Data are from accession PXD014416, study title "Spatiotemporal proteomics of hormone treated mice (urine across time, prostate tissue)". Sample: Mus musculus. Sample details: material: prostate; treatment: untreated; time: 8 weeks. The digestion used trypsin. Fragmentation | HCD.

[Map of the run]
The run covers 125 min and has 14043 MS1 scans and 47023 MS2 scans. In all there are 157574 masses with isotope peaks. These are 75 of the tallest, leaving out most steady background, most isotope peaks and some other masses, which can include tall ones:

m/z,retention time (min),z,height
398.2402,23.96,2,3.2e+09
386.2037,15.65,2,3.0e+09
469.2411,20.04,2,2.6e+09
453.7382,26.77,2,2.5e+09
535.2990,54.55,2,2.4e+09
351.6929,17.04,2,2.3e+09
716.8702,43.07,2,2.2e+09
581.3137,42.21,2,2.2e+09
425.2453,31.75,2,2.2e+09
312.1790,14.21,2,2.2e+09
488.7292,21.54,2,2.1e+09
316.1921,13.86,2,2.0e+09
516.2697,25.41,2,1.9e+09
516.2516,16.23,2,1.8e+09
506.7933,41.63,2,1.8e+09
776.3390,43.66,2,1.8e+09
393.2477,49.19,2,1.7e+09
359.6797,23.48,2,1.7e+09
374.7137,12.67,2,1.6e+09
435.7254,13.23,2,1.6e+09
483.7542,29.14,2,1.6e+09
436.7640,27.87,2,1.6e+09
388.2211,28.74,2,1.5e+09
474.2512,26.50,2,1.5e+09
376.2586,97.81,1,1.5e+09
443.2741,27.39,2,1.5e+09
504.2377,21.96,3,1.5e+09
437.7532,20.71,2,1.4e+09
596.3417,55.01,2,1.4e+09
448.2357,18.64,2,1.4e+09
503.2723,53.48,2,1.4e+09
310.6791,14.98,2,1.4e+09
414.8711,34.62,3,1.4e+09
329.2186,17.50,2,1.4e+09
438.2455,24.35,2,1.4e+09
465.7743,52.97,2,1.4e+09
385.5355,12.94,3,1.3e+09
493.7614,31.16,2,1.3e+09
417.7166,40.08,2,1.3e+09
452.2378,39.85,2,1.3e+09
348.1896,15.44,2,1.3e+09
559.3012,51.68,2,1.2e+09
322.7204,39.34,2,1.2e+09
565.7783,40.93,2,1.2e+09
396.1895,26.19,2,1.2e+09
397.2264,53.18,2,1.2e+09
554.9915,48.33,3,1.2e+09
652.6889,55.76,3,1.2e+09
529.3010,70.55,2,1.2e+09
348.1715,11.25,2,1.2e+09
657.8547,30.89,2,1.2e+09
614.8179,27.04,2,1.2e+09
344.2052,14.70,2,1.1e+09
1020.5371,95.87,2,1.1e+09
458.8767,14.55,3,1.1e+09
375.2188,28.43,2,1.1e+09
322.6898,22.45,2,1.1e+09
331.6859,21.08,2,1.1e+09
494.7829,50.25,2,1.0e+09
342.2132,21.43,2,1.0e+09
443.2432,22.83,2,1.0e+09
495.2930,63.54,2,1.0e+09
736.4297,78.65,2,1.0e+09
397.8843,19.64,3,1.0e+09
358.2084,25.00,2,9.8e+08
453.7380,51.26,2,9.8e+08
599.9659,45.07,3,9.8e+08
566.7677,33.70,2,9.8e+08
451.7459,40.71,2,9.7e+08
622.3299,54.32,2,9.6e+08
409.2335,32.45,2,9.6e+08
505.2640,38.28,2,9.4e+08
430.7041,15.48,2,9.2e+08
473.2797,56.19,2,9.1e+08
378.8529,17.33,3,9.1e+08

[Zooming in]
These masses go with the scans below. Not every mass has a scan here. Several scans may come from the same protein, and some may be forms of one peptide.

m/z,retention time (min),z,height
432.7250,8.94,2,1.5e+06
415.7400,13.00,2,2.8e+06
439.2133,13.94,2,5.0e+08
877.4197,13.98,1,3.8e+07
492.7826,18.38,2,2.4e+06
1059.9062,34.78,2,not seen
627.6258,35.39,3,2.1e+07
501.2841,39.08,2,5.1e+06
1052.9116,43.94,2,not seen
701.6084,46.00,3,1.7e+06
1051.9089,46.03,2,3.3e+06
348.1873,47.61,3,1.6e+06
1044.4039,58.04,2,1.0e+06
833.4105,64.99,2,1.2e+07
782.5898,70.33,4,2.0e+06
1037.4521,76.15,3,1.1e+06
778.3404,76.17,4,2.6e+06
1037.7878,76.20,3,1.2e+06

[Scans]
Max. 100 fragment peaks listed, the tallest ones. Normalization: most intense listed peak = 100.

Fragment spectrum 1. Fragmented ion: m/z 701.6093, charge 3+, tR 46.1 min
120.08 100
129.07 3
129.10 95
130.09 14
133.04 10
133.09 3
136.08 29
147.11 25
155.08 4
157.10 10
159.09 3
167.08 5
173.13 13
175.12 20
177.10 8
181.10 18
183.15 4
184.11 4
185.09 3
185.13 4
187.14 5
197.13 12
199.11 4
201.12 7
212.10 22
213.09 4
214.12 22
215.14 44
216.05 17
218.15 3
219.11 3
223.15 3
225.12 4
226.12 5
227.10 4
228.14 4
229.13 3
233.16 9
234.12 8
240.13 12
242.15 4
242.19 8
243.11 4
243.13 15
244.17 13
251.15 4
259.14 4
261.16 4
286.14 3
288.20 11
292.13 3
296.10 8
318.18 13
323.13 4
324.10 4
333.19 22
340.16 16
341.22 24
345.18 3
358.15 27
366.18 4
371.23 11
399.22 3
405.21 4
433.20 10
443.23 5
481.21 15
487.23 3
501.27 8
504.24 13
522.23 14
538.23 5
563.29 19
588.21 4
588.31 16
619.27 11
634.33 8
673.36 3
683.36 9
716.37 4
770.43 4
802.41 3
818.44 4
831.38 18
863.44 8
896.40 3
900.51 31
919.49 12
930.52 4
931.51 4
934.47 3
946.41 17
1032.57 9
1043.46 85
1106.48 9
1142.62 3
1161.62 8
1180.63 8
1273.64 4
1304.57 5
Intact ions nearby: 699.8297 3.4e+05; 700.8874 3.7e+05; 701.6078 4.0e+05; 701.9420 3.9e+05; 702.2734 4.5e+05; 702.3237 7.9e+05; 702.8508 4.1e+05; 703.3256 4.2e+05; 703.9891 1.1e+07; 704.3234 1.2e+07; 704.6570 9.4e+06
Sequences that fit: {"EIFPNQM[Oxidation]SDDC[Carbamidomethyl]MDADGNK": "45%", "EIFPNQMSDDC[Carbamidomethyl]M[Oxidation]DADGNK": "45%"}
Same sequence; the site is what is uncertain.
Source protein: Beta-microseminoprotein (Msmb, O08540)
Explained peaks (first sequence):
imm. F 120.08
y1-18 129.10
y1-17 130.09
imm. C(cam) 133.04
y1 147.11
a2 215.14
b2-18 225.12
b2 243.13
y2 261.16
y3 318.18
int PNQ 340.16
y4 433.20
y5 504.24
y6 619.27

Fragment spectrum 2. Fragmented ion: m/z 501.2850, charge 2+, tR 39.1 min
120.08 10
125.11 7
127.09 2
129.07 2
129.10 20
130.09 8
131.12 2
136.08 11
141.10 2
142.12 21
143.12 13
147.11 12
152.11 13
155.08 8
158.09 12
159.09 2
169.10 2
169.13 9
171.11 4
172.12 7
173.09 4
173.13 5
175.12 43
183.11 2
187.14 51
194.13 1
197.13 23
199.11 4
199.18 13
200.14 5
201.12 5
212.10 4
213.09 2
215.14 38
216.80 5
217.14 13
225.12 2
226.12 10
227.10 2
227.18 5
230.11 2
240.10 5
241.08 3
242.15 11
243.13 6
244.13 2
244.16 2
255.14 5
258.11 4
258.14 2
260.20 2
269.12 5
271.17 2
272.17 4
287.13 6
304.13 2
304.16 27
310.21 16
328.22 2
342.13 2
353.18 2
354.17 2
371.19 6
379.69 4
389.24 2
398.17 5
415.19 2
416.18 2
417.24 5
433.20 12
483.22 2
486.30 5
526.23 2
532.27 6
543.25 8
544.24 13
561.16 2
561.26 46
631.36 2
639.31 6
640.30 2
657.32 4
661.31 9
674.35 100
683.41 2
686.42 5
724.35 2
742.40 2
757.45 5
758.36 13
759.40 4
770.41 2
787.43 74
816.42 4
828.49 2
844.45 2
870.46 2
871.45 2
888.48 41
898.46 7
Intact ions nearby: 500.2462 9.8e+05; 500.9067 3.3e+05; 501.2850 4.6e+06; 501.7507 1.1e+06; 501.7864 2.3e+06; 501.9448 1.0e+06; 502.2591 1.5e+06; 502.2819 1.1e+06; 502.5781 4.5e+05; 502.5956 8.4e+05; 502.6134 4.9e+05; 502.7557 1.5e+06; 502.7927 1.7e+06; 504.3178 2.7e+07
Sequences that fit: {"LTILQEER": "99%"}
Source protein: Golgb1 protein (Golgb1, B2RWW2)
Explained peaks:
y1-17 158.09
y1 175.12
a2 187.14
b2-18 197.13
int IL-28 199.18
b2 215.14
int IL 227.18
int QE-28 230.11
int QE-18 240.10
int LQ 242.15
int QE 258.11
y2-17 287.13
y2 304.16
b3-18 310.21
b3 328.22
int LQE-18 353.18
int LQE 371.19
y3-18 415.19
y3-17 416.18
y3 433.20
y4-18 543.25
y4-17 544.24
y4 561.26
y5-17 657.32
y5 674.35
y6-17 770.41
y6 787.43
y7-18 870.46
y7-17 871.45
y7 888.48

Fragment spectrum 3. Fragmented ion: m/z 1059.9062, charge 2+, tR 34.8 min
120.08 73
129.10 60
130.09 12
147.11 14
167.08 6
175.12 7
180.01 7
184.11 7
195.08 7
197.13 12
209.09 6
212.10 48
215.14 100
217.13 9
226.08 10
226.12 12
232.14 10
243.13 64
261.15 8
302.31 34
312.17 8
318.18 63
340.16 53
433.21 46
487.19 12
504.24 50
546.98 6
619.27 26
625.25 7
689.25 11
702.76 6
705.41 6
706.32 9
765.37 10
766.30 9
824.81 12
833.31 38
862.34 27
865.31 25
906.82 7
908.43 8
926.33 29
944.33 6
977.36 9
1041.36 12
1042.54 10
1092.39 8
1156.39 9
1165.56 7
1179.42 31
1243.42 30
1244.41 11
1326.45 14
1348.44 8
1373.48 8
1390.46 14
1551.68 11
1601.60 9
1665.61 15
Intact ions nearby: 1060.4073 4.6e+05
Sequences that fit: {"EIFPNQM[Oxidation]SDDC[Carbamidomethyl]M[Oxidation]DADGNK": "99%"}
Source protein: Beta-microseminoprotein (Msmb, O08540)
Explained peaks:
imm. F 120.08
y1-18 129.10
y1-17 130.09
y1 147.11
int PN-28 184.11
int PN 212.10
a2 215.14
b2 243.13
y2 261.15
y3 318.18
int PNQ 340.16
y4 433.21
int PNQM[Oxidation] 487.19
y5 504.24
y6 619.27
int PNQM[Oxidation]SD 689.25
y7 766.30
y15-64(2+) 833.31
y8-64 862.34
y15(2+) 865.31
y8 926.33
y9-64 977.36
y9 1041.36
y10-64 1092.39
y10 1156.39
y11-64 1179.42
y11 1243.42
y12-64 1326.45
y12 1390.46
y15-64 1665.61

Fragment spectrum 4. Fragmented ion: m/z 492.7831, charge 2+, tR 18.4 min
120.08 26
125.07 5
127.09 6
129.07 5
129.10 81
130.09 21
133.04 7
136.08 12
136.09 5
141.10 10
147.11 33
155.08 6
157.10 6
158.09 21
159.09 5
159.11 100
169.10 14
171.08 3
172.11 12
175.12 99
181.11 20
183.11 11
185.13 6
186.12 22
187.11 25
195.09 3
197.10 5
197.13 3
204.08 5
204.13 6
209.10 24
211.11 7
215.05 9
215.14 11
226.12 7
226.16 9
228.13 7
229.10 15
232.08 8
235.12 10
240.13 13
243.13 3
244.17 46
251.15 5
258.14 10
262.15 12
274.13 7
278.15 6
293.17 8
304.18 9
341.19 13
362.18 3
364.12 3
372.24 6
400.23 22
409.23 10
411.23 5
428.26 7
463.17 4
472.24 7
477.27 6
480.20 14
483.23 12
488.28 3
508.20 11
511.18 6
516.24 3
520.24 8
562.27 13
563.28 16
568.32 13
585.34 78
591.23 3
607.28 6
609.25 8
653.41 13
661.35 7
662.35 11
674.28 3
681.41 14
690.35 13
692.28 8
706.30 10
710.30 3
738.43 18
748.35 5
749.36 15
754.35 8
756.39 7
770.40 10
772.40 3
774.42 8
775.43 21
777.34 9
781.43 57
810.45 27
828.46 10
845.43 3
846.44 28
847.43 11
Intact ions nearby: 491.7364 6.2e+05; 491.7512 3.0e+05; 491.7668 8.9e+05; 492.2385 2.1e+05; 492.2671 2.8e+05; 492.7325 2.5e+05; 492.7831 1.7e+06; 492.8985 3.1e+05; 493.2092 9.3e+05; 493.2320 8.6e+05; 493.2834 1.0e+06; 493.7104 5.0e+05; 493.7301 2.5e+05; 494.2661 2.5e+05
Sequences that fit: {"SVGRPALER": "99%"}
Source protein: Dipeptidyl peptidase 3 (Dpp3, Q99KK7)
Explained peaks:
y1-17 158.09
a2 159.11
b2-18 169.10
y1 175.12
b2 187.11
b3-18 226.12
y5(2+) 293.17
a4 372.24
b4 400.23
y4 488.28
b6 568.32
y5 585.34
a7 653.41
b7 681.41
y7-17 781.43
b8 810.45

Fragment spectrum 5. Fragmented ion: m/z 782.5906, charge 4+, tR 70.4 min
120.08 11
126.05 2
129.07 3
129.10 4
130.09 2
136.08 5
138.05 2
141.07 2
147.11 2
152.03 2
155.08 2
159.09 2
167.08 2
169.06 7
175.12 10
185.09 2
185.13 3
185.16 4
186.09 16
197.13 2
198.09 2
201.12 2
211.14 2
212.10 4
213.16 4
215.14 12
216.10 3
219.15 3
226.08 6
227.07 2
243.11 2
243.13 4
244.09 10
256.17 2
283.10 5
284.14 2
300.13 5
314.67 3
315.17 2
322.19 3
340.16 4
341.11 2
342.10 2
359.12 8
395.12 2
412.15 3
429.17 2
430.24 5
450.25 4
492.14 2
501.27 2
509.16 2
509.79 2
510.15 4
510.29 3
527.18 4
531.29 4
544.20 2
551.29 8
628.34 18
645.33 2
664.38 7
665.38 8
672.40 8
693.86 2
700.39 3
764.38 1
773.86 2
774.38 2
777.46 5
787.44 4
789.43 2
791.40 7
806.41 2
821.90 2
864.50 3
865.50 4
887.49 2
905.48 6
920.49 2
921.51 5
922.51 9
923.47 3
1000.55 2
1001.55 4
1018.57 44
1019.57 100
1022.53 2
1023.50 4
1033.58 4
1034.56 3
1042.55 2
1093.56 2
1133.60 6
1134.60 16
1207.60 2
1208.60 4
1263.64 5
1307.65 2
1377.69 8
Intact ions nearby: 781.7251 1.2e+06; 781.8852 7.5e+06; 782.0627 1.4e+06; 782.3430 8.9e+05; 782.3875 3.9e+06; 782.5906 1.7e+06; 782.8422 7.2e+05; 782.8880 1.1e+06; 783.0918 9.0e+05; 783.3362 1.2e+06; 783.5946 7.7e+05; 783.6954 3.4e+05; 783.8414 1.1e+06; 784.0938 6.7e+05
Sequences that fit: {"EIFPNQM[Oxidation]SDDC[Carbamidomethyl]MDADGNKHFLNTPWK with an M+1 precursor": "45%", "EIFPNQMSDDC[Carbamidomethyl]M[Oxidation]DADGNKHFLNTPWK with an M+1 precursor": "30%", "EIFP[Oxidation]NQMSDDC[Carbamidomethyl]MDADGNKHFLNTPWK with an M+1 precursor": "10%"}
Same sequence; the site is what is uncertain.
Source protein: Beta-microseminoprotein (Msmb, O08540)
Explained peaks (first sequence):
imm. F 120.08
y1-18 129.10
y1-17 130.09
y1 147.11
imm. W 159.09
a2 215.14
b2 243.13
y3 430.24
y4 531.29
y5 645.33
y13(2+) 764.38
y14(2+) 821.90
y7 905.48
y8 1042.55

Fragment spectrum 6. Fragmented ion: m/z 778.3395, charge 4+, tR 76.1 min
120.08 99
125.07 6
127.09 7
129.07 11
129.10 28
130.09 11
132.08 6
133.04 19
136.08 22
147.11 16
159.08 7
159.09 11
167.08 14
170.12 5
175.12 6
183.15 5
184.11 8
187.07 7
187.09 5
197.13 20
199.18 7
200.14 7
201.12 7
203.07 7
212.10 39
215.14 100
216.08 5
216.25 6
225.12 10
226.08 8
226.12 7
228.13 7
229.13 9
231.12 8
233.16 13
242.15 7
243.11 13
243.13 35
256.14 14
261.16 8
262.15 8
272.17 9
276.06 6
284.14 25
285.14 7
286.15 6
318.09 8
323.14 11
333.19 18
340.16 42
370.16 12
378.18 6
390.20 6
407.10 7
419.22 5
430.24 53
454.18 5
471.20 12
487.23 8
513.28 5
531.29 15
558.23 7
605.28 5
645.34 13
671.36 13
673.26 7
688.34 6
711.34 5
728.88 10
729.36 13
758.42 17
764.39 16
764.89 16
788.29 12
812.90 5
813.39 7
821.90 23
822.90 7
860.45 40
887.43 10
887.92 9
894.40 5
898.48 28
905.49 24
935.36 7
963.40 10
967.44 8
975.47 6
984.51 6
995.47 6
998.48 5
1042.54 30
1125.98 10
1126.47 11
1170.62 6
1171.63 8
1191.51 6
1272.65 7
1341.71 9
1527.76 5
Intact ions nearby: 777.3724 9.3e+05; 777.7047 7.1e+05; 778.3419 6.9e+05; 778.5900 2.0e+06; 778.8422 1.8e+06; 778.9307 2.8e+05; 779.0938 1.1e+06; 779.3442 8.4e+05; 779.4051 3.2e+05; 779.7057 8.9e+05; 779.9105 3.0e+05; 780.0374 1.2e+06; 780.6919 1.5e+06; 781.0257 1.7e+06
Sequences that fit: {"EIFPNQMSDDC[Carbamidomethyl]MDADGNKHFLNTPWK": "99%"}
Source protein: Beta-microseminoprotein (Msmb, O08540)
Explained peaks:
imm. F 120.08
y1-18 129.10
y1-17 130.09
imm. C(cam) 133.04
y1 147.11
int DA-28 159.08
imm. W 159.09
int PN-28 184.11
int DA 187.07
int LN-28 200.14
int SD 203.07
int PN 212.10
a2 215.14
b2-18 225.12
int LN 228.13
int IF-28 233.16
int NQ 243.11
b2 243.13
int PW-28 256.14
int IF 261.16
int DC[Carbamidomethyl] 276.06
int PW 284.14
int SDD 318.09
y2 333.19
int PNQ 340.16
b3 390.20
int DC[Carbamidomethyl]M 407.10
y3 430.24
int PNQM 471.20
int FPNQ 487.23
y4-18 513.28
y4 531.29
y5 645.34
y11(2+) 671.36
int PNQMSD 673.26
b6-18 711.34
y12(2+) 728.88
b6 729.36
y6 758.42
y13(2+) 764.39
y13(2+) iso1 764.89
y14-18(2+) 812.90
y14-17(2+) 813.39
y14(2+) 821.90
y15(2+) 887.43
y7 905.49
y16(2+) 967.44
y8 1042.54
y19(2+) 1125.98
y20(2+) 1191.51
y11 1341.71
y13 1527.76

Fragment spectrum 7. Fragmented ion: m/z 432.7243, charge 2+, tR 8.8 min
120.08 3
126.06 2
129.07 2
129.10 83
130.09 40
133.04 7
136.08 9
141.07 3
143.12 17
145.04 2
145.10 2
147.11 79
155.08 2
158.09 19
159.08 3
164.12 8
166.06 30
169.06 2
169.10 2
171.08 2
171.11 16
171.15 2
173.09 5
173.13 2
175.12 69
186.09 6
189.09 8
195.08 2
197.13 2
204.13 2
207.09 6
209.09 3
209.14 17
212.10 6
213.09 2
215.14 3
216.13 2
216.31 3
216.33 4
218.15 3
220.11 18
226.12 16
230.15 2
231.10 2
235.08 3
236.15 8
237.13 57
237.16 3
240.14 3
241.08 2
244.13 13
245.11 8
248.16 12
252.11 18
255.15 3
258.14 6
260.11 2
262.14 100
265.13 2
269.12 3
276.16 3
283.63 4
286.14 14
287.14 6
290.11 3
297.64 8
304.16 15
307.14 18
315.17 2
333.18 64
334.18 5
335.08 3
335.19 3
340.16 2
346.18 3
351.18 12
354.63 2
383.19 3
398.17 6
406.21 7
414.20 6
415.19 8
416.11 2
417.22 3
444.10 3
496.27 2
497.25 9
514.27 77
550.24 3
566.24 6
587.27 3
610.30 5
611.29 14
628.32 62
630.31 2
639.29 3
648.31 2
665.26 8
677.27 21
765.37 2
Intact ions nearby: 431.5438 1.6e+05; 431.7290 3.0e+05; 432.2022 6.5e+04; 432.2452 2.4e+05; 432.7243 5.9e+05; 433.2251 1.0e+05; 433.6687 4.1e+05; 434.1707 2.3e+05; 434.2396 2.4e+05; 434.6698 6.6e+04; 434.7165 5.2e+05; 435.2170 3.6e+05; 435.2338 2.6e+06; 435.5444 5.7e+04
Sequences that fit: {"VHNPAGNR": "99%"}
Source protein: Testin (Tes, Q921W7)
Explained peaks:
y1-17 158.09
y1 175.12
a2 209.14
int PAG 226.12
b2 237.13
int NPAG 340.16
y3 346.18
b3 351.18
y7(2+) 383.19
y4 417.22
y5-17 497.25
y5 514.27
y6-17 611.29
y6 628.32
y7 765.37

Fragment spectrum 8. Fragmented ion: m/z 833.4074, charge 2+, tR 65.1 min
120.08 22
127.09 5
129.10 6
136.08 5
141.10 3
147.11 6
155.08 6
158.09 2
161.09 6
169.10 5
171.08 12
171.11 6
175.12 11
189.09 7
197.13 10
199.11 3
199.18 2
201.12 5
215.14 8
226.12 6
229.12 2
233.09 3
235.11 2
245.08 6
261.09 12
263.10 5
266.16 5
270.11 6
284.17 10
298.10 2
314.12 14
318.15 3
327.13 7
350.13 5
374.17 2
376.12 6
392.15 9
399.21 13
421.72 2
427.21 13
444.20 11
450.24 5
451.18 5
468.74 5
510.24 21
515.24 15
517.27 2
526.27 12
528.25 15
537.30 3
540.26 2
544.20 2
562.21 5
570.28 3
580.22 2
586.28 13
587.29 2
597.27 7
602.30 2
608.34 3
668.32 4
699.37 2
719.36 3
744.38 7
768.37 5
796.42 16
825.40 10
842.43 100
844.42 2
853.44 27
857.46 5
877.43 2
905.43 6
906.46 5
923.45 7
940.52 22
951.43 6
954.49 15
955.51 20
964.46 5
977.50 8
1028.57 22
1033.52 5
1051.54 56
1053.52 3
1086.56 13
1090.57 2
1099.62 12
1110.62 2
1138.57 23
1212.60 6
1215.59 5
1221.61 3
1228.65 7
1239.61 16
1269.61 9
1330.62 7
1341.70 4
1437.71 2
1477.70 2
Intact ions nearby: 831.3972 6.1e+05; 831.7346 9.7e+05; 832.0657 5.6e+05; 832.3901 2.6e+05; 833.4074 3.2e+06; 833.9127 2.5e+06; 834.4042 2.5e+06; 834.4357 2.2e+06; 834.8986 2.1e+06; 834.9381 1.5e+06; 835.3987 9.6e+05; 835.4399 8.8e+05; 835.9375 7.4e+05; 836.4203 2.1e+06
Sequences that fit: {"EVPAGPEELSWAAGPR": "90%"}
Source protein: ATP-binding cassette sub-family B member 6 (Abcb6, Q9DC29)
Explained peaks:
y1-17 158.09
y1 175.12
a2 201.12
b2 229.12
y14(2+) 719.36
y7 744.38
y8 857.46
y11 1212.60
y12 1269.61
y14 1437.71

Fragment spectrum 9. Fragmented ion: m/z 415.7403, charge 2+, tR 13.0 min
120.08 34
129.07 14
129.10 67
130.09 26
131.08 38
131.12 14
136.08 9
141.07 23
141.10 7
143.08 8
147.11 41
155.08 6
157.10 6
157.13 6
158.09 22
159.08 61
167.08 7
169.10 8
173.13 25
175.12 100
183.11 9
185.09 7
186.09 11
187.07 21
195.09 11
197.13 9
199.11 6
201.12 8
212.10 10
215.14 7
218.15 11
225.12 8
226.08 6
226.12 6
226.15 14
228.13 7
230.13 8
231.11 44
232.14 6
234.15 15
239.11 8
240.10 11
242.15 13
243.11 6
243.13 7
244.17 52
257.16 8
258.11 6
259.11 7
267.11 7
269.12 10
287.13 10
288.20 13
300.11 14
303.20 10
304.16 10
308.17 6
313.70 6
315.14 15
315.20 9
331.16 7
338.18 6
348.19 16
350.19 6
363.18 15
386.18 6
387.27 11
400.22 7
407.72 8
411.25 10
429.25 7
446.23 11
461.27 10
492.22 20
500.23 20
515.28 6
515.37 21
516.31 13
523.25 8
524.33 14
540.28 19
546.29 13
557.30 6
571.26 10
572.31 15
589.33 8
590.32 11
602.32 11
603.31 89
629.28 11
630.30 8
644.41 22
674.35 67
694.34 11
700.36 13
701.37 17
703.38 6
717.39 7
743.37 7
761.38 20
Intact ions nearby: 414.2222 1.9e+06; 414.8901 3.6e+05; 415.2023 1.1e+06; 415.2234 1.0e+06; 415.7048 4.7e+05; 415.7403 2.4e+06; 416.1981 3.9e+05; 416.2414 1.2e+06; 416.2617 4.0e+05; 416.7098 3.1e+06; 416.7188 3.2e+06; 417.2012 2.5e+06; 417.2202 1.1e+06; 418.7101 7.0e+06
Sequences that fit: {"IQQLNSK": "90%"}
Source protein: Golgb1 protein (Golgb1, B2RWW2)
Explained peaks:
y1-18 129.10
y1-17 130.09
y1 147.11
b2-17 225.12
y2 234.15
b2 242.15
y3-17 331.16
y3 348.19
y6-18(2+) 350.19
y4 461.27
y5-17 572.31
y5 589.33
y6-17 700.36
y6 717.39

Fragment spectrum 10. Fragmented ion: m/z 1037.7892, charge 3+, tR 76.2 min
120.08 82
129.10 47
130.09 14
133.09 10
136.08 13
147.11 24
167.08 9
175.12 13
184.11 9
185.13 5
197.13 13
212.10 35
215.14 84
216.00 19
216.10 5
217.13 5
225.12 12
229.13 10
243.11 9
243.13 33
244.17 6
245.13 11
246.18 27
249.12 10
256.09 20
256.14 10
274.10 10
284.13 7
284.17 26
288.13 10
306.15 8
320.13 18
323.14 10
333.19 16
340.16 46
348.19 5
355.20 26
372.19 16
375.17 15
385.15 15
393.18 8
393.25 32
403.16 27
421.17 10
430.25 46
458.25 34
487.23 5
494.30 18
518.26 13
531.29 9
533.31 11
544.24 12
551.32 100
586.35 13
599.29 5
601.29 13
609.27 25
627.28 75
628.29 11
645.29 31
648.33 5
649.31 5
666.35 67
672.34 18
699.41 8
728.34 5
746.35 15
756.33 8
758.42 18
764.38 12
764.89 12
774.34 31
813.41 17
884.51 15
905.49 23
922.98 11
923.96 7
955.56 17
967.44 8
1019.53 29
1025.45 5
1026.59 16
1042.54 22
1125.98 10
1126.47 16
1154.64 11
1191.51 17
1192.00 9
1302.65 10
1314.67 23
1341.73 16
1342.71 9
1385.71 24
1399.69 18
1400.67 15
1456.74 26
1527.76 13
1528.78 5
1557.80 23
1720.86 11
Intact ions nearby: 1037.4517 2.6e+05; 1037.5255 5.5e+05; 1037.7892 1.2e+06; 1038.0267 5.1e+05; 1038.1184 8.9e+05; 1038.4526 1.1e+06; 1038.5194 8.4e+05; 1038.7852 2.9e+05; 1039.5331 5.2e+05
Sequences that fit: {"EIFPNQMSDDC[Carbamidomethyl]MDADGNKHFLNTPWK with an M+1 precursor": "95%"}
Source protein: Beta-microseminoprotein (Msmb, O08540)
Explained peaks:
imm. F 120.08
y1-18 129.10
y1-17 130.09
y1 147.11
a2 215.14
b2-18 225.12
b2 243.13
y2 333.19
int PNQ 340.16
b3-18 372.19
y3 430.25
int FPNQ 487.23
y4 531.29
b5 601.29
y6 758.42
y13(2+) 764.38
y13(2+) iso1 764.89
y7 905.49
y16(2+) 967.44
y8 1042.54
y19(2+) 1125.98
y19(2+) iso1 1126.47
y20(2+) 1191.51
y11 1341.73
y12 1456.74
y13 1527.76

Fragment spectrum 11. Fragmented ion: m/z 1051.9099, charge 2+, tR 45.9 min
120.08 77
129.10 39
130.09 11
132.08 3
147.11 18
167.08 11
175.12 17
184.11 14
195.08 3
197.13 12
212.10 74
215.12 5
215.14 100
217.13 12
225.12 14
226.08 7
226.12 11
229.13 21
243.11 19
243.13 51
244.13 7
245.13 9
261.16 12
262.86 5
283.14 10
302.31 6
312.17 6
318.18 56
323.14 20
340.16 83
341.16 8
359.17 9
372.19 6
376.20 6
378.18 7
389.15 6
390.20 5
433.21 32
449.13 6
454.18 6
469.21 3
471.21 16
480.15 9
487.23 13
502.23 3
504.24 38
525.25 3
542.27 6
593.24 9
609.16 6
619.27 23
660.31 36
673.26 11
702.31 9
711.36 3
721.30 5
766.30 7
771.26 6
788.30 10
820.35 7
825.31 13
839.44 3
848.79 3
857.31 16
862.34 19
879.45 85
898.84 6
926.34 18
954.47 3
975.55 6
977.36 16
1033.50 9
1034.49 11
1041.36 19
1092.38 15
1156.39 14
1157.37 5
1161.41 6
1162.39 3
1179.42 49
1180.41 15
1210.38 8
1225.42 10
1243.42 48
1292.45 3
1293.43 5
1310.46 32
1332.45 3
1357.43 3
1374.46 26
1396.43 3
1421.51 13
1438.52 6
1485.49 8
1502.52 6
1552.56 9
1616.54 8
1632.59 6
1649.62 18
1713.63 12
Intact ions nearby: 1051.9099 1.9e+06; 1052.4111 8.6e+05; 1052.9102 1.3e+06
Relative to scan 3, the neutral mass is about 15.99 Da lighter. Shared peaks include scan 3's y4, y5, y6, y7, y8, y9, y10 and y11. Shifted by that mass, divided by the ion's charge: that scan's y12 to 1374.46, y15(2+) to 857.31.
Sequences that fit: {"EIFPNQMSDDC[Carbamidomethyl]M[Oxidation]DADGNK": "99%"}
Source protein: Beta-microseminoprotein (Msmb, O08540)
Explained peaks:
imm. F 120.08
y1-18 129.10
y1-17 130.09
y1 147.11
int PN-28 184.11
int PN 212.10
int NQ-28 215.12
a2 215.14
int FP-28 217.13
b2-18 225.12
int NQ 243.11
b2 243.13
y2-17 244.13
int FP 245.13
y2 261.16
y3 318.18
int PNQ 340.16
int FPN 359.17
b3-18 372.19
b3 390.20
y4 433.21
int MSDD 449.13
int PNQM 471.21
int FPNQ 487.23
y5 504.24
y6 619.27
int PNQMSD 673.26
y7-64 702.31
y7 766.30
y15-64(2+) 825.31
y15-17(2+) 848.79
y15(2+) 857.31
y8 926.34
y9-64 977.36
y9 1041.36
y10 1156.39
y11-64 1179.42
y11-18 1225.42
y11 1243.42
y12-64 1310.46
y12-17 1357.43
y12 1374.46
y13-64 1438.52
y13-17 1485.49
y13 1502.52
y14-64 1552.56
y15-64 1649.62
y15 1713.63

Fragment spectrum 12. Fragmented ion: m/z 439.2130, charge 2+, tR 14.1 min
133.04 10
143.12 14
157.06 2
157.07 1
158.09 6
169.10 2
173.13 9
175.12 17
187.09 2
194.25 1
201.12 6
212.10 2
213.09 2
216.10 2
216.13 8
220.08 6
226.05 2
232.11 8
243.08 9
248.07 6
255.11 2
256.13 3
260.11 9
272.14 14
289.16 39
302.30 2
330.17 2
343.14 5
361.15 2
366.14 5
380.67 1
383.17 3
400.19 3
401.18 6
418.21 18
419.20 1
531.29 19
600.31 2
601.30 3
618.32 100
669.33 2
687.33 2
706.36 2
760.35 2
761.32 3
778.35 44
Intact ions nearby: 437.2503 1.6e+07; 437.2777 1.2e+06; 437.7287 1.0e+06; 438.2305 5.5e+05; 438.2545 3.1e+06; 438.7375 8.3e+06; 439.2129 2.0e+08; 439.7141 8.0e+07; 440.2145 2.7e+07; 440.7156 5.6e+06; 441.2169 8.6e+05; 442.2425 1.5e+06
Sequences that fit: {"VC[Carbamidomethyl]SIENR": "95%"}
Source protein: Beta-microseminoprotein (Msmb, O08540) (or a close relative)
Explained peaks:
imm. C(cam) 133.04
y1-17 158.09
int SI-28 173.13
y1 175.12
int SI 201.12
int C[Carbamidomethyl]S-28 220.08
a2 232.11
int C[Carbamidomethyl]S 248.07
b2 260.11
y2-17 272.14
y2 289.16
int SIE 330.17
int C[Carbamidomethyl]SI-18 343.14
int C[Carbamidomethyl]SI 361.15
y6-18(2+) 380.67
y3-18 400.19
y3-17 401.18
y3 418.21
y4 531.29
y5-18 600.31
y5-17 601.30
y5 618.32
y6-18 760.35
y6-17 761.32
y6 778.35

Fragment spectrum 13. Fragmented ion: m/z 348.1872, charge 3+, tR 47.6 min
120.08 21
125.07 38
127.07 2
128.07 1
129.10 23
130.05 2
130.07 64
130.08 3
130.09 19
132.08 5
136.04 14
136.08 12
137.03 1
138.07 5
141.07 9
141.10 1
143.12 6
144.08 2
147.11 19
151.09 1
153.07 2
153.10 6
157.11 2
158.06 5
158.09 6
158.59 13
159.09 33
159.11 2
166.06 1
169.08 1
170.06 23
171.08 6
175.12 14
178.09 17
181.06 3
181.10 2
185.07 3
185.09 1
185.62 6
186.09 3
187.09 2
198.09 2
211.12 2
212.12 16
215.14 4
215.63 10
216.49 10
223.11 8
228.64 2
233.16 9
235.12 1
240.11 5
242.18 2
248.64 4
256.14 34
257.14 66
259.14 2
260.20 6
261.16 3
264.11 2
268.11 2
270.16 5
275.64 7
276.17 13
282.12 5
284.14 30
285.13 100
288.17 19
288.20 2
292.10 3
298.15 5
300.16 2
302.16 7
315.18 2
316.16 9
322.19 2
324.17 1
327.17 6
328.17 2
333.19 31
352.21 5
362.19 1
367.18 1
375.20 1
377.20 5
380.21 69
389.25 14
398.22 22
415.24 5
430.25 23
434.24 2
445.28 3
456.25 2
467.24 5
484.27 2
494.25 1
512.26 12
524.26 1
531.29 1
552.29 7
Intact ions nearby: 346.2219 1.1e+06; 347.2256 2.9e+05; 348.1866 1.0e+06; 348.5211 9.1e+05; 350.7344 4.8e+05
Against scan 6, this peptide measures about 2067.79 Da lighter. Recurring here: scan 6's y1, y2, y3 and y4.
Sequences that fit: {"HFLNTPWK": "99%"}
Source protein: Beta-microseminoprotein (Msmb, O08540)
Explained peaks:
imm. F 120.08
y1-18 129.10
y1-17 130.09
y1 147.11
y2-17(2+) 158.59
imm. W 159.09
y3(2+) 215.63
int FL-28 233.16
int PW-28 256.14
a2 257.14
int FL 261.16
int PW 284.14
b2 285.13
b5-18(2+) 298.15
y2-18 315.18
y2-17 316.16
y2 333.19
b3-18 380.21
b3 398.22
y3 430.25
a4 484.27
b4-18 494.25
b4 512.26
y4 531.29

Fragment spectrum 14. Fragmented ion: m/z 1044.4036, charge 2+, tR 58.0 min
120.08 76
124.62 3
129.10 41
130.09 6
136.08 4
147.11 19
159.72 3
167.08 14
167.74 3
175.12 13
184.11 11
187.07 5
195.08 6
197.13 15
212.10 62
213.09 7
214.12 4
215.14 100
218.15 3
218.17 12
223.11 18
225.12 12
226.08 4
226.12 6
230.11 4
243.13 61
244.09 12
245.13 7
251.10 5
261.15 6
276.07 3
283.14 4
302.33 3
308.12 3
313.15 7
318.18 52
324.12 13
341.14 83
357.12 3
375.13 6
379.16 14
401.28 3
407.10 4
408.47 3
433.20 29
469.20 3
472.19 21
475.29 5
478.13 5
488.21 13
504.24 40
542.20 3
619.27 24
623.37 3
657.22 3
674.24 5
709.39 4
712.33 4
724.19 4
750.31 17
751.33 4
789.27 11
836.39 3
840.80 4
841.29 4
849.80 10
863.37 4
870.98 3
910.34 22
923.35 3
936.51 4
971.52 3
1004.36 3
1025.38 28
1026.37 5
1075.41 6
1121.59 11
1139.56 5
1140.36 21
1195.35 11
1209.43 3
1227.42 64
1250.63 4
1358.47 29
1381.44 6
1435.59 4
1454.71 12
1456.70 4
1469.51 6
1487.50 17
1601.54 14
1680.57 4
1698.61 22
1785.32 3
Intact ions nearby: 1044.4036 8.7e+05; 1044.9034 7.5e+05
Compared with scan 11, the neutral mass is about 15.01 Da lighter. Shared peaks include scan 11's b2, y1, y2, y3, y4, y5 and y6. Shifted by that mass, divided by the ion's charge: that scan's y13 to 1487.50, y15 to 1698.61, y15(2+) to 849.80.
Sequences that fit: {"EIFPNQ[Deamidated]MSDDC[Carbamidomethyl]MDADGNK": "90%", "EIFPN[Deamidated]QMSDDC[Carbamidomethyl]MDADGNK": "10%"}
Same sequence; the site is what is uncertain.
Source protein: Beta-microseminoprotein (Msmb, O08540)
Explained peaks (first sequence):
imm. F 120.08
y1-18 129.10
y1-17 130.09
y1 147.11
int PN-28 184.11
int DA 187.07
int PN 212.10
a2 215.14
b2-18 225.12
b2 243.13
int NQ[Deamidated] 244.09
int FP 245.13
y2 261.15
int DC[Carbamidomethyl] 276.07
y3 318.18
int PNQ[Deamidated] 341.14
int NQ[Deamidated]M 375.13
int DC[Carbamidomethyl]M 407.10
y4 433.20
int PNQ[Deamidated]M 472.19
int SDDC[Carbamidomethyl] 478.13
int FPNQ[Deamidated] 488.21
y5 504.24
y6 619.27
b6-18 712.33
y7 750.31
y15-18(2+) 840.80
y15-17(2+) 841.29
y15(2+) 849.80
y8 910.34
y16(2+) 923.35
y9 1025.38
y11-18 1209.43
y11 1227.42
y12 1358.47
b12 1469.51
y13 1487.50
y14 1601.54
y15-18 1680.57
y15 1698.61

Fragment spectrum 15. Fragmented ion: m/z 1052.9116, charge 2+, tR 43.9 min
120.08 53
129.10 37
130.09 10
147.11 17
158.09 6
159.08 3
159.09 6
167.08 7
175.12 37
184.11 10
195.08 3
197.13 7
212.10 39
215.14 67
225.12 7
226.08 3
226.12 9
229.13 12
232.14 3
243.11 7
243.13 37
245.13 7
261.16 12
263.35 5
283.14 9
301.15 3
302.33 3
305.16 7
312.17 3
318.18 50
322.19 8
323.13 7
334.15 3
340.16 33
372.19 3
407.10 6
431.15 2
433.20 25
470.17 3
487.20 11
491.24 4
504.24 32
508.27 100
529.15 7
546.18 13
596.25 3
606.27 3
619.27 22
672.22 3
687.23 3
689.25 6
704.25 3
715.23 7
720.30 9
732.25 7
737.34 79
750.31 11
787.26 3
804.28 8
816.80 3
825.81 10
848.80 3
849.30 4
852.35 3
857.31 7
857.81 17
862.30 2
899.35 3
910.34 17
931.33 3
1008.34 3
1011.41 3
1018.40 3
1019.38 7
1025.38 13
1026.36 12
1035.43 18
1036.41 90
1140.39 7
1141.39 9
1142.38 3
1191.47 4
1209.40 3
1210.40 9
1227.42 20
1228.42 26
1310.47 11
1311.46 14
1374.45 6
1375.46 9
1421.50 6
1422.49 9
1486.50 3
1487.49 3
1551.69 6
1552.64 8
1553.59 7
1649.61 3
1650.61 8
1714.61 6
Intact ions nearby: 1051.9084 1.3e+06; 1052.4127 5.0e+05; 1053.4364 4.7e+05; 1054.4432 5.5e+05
Sequences that fit: {"EIFPN[Deamidated]QM[Oxidation]SDDC[Carbamidomethyl]MDADGNK with an M+1 precursor": "80%", "EIFPNQM[Oxidation]SDDC[Carbamidomethyl]MDADGNK with an M+2 precursor": "5%"}
The extra dalton could be deamidation or an isotope peak.
Source protein: Beta-microseminoprotein (Msmb, O08540)
Explained peaks (first sequence):
imm. F 120.08
y1-18 129.10
y1-17 130.09
y1 147.11
a2 215.14
b2-18 225.12
b2 243.13
y2 261.16
y3-17 301.15
y3 318.18
b3-18 372.19
int DC[Carbamidomethyl]M 407.10
y4 433.20
y5 504.24
y6 619.27
y7 750.31
y15-64(2+) 825.81
y15-18(2+) 848.80
y15-17(2+) 849.30
y15(2+) 857.81
y8 910.34
y16(2+) 931.33
y9-17 1008.34
y9 1025.38
y10 1140.39
y10 iso1 1141.39
y11-18 1209.40
y11-17 1210.40
y11 1227.42
y11 iso1 1228.42
y12-64 1310.47
y12-64 iso1 1311.46
y12 1374.45
y12 iso1 1375.46
y15 1714.61

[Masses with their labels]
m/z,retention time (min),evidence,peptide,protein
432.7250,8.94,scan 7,VHNPAGNR,Tes
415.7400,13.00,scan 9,IQQLNSK,Golgb1
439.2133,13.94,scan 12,VC[Carbamidomethyl]SIENR,Msmb (or a close relative)
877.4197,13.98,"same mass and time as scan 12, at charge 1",VC[Carbamidomethyl]SIENR,Msmb (or a close relative)
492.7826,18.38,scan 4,SVGRPALER,Dpp3
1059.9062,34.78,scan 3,EIFPNQM[Oxidation]SDDC[Carbamidomethyl]M[Oxidation]DADGNK,Msmb
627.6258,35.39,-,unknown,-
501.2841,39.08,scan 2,LTILQEER,Golgb1
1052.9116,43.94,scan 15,EIFPN[Deamidated]QM[Oxidation]SDDC[Carbamidomethyl]MDADGNK with an M+1 precursor (uncertain),Msmb
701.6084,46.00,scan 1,EIFPNQM[Oxidation]SDDC[Carbamidomethyl]MDADGNK (site uncertain),Msmb
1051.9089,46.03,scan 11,EIFPNQMSDDC[Carbamidomethyl]M[Oxidation]DADGNK,Msmb
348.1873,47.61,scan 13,HFLNTPWK,Msmb
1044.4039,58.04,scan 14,EIFPNQ[Deamidated]MSDDC[Carbamidomethyl]MDADGNK (site uncertain),Msmb
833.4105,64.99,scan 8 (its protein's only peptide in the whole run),EVPAGPEELSWAAGPR,Abcb6 (rests on one peptide)
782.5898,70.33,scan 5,EIFPNQM[Oxidation]SDDC[Carbamidomethyl]MDADGNKHFLNTPWK with an M+1 precursor (site uncertain),Msmb
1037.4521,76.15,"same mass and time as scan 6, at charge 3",EIFPNQMSDDC[Carbamidomethyl]MDADGNKHFLNTPWK,Msmb
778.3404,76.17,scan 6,EIFPNQMSDDC[Carbamidomethyl]MDADGNKHFLNTPWK,Msmb
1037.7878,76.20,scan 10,EIFPNQMSDDC[Carbamidomethyl]MDADGNKHFLNTPWK with an M+1 precursor,Msmb

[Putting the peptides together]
- Scans 1, 3, 5, 6, 10, 11, 12, 13, 14 and 15: 4 peptides of Beta-microseminoprotein (Msmb, O08540). These scans cover residues 21-53 of its 113 residues. 1 of the peptides could also come from a close relative.
- Scans 2 and 9: 2 peptides of Golgb1 protein (Golgb1, B2RWW2). These scans cover residues 1530-1537 and 3027-3033 of its 3238 residues.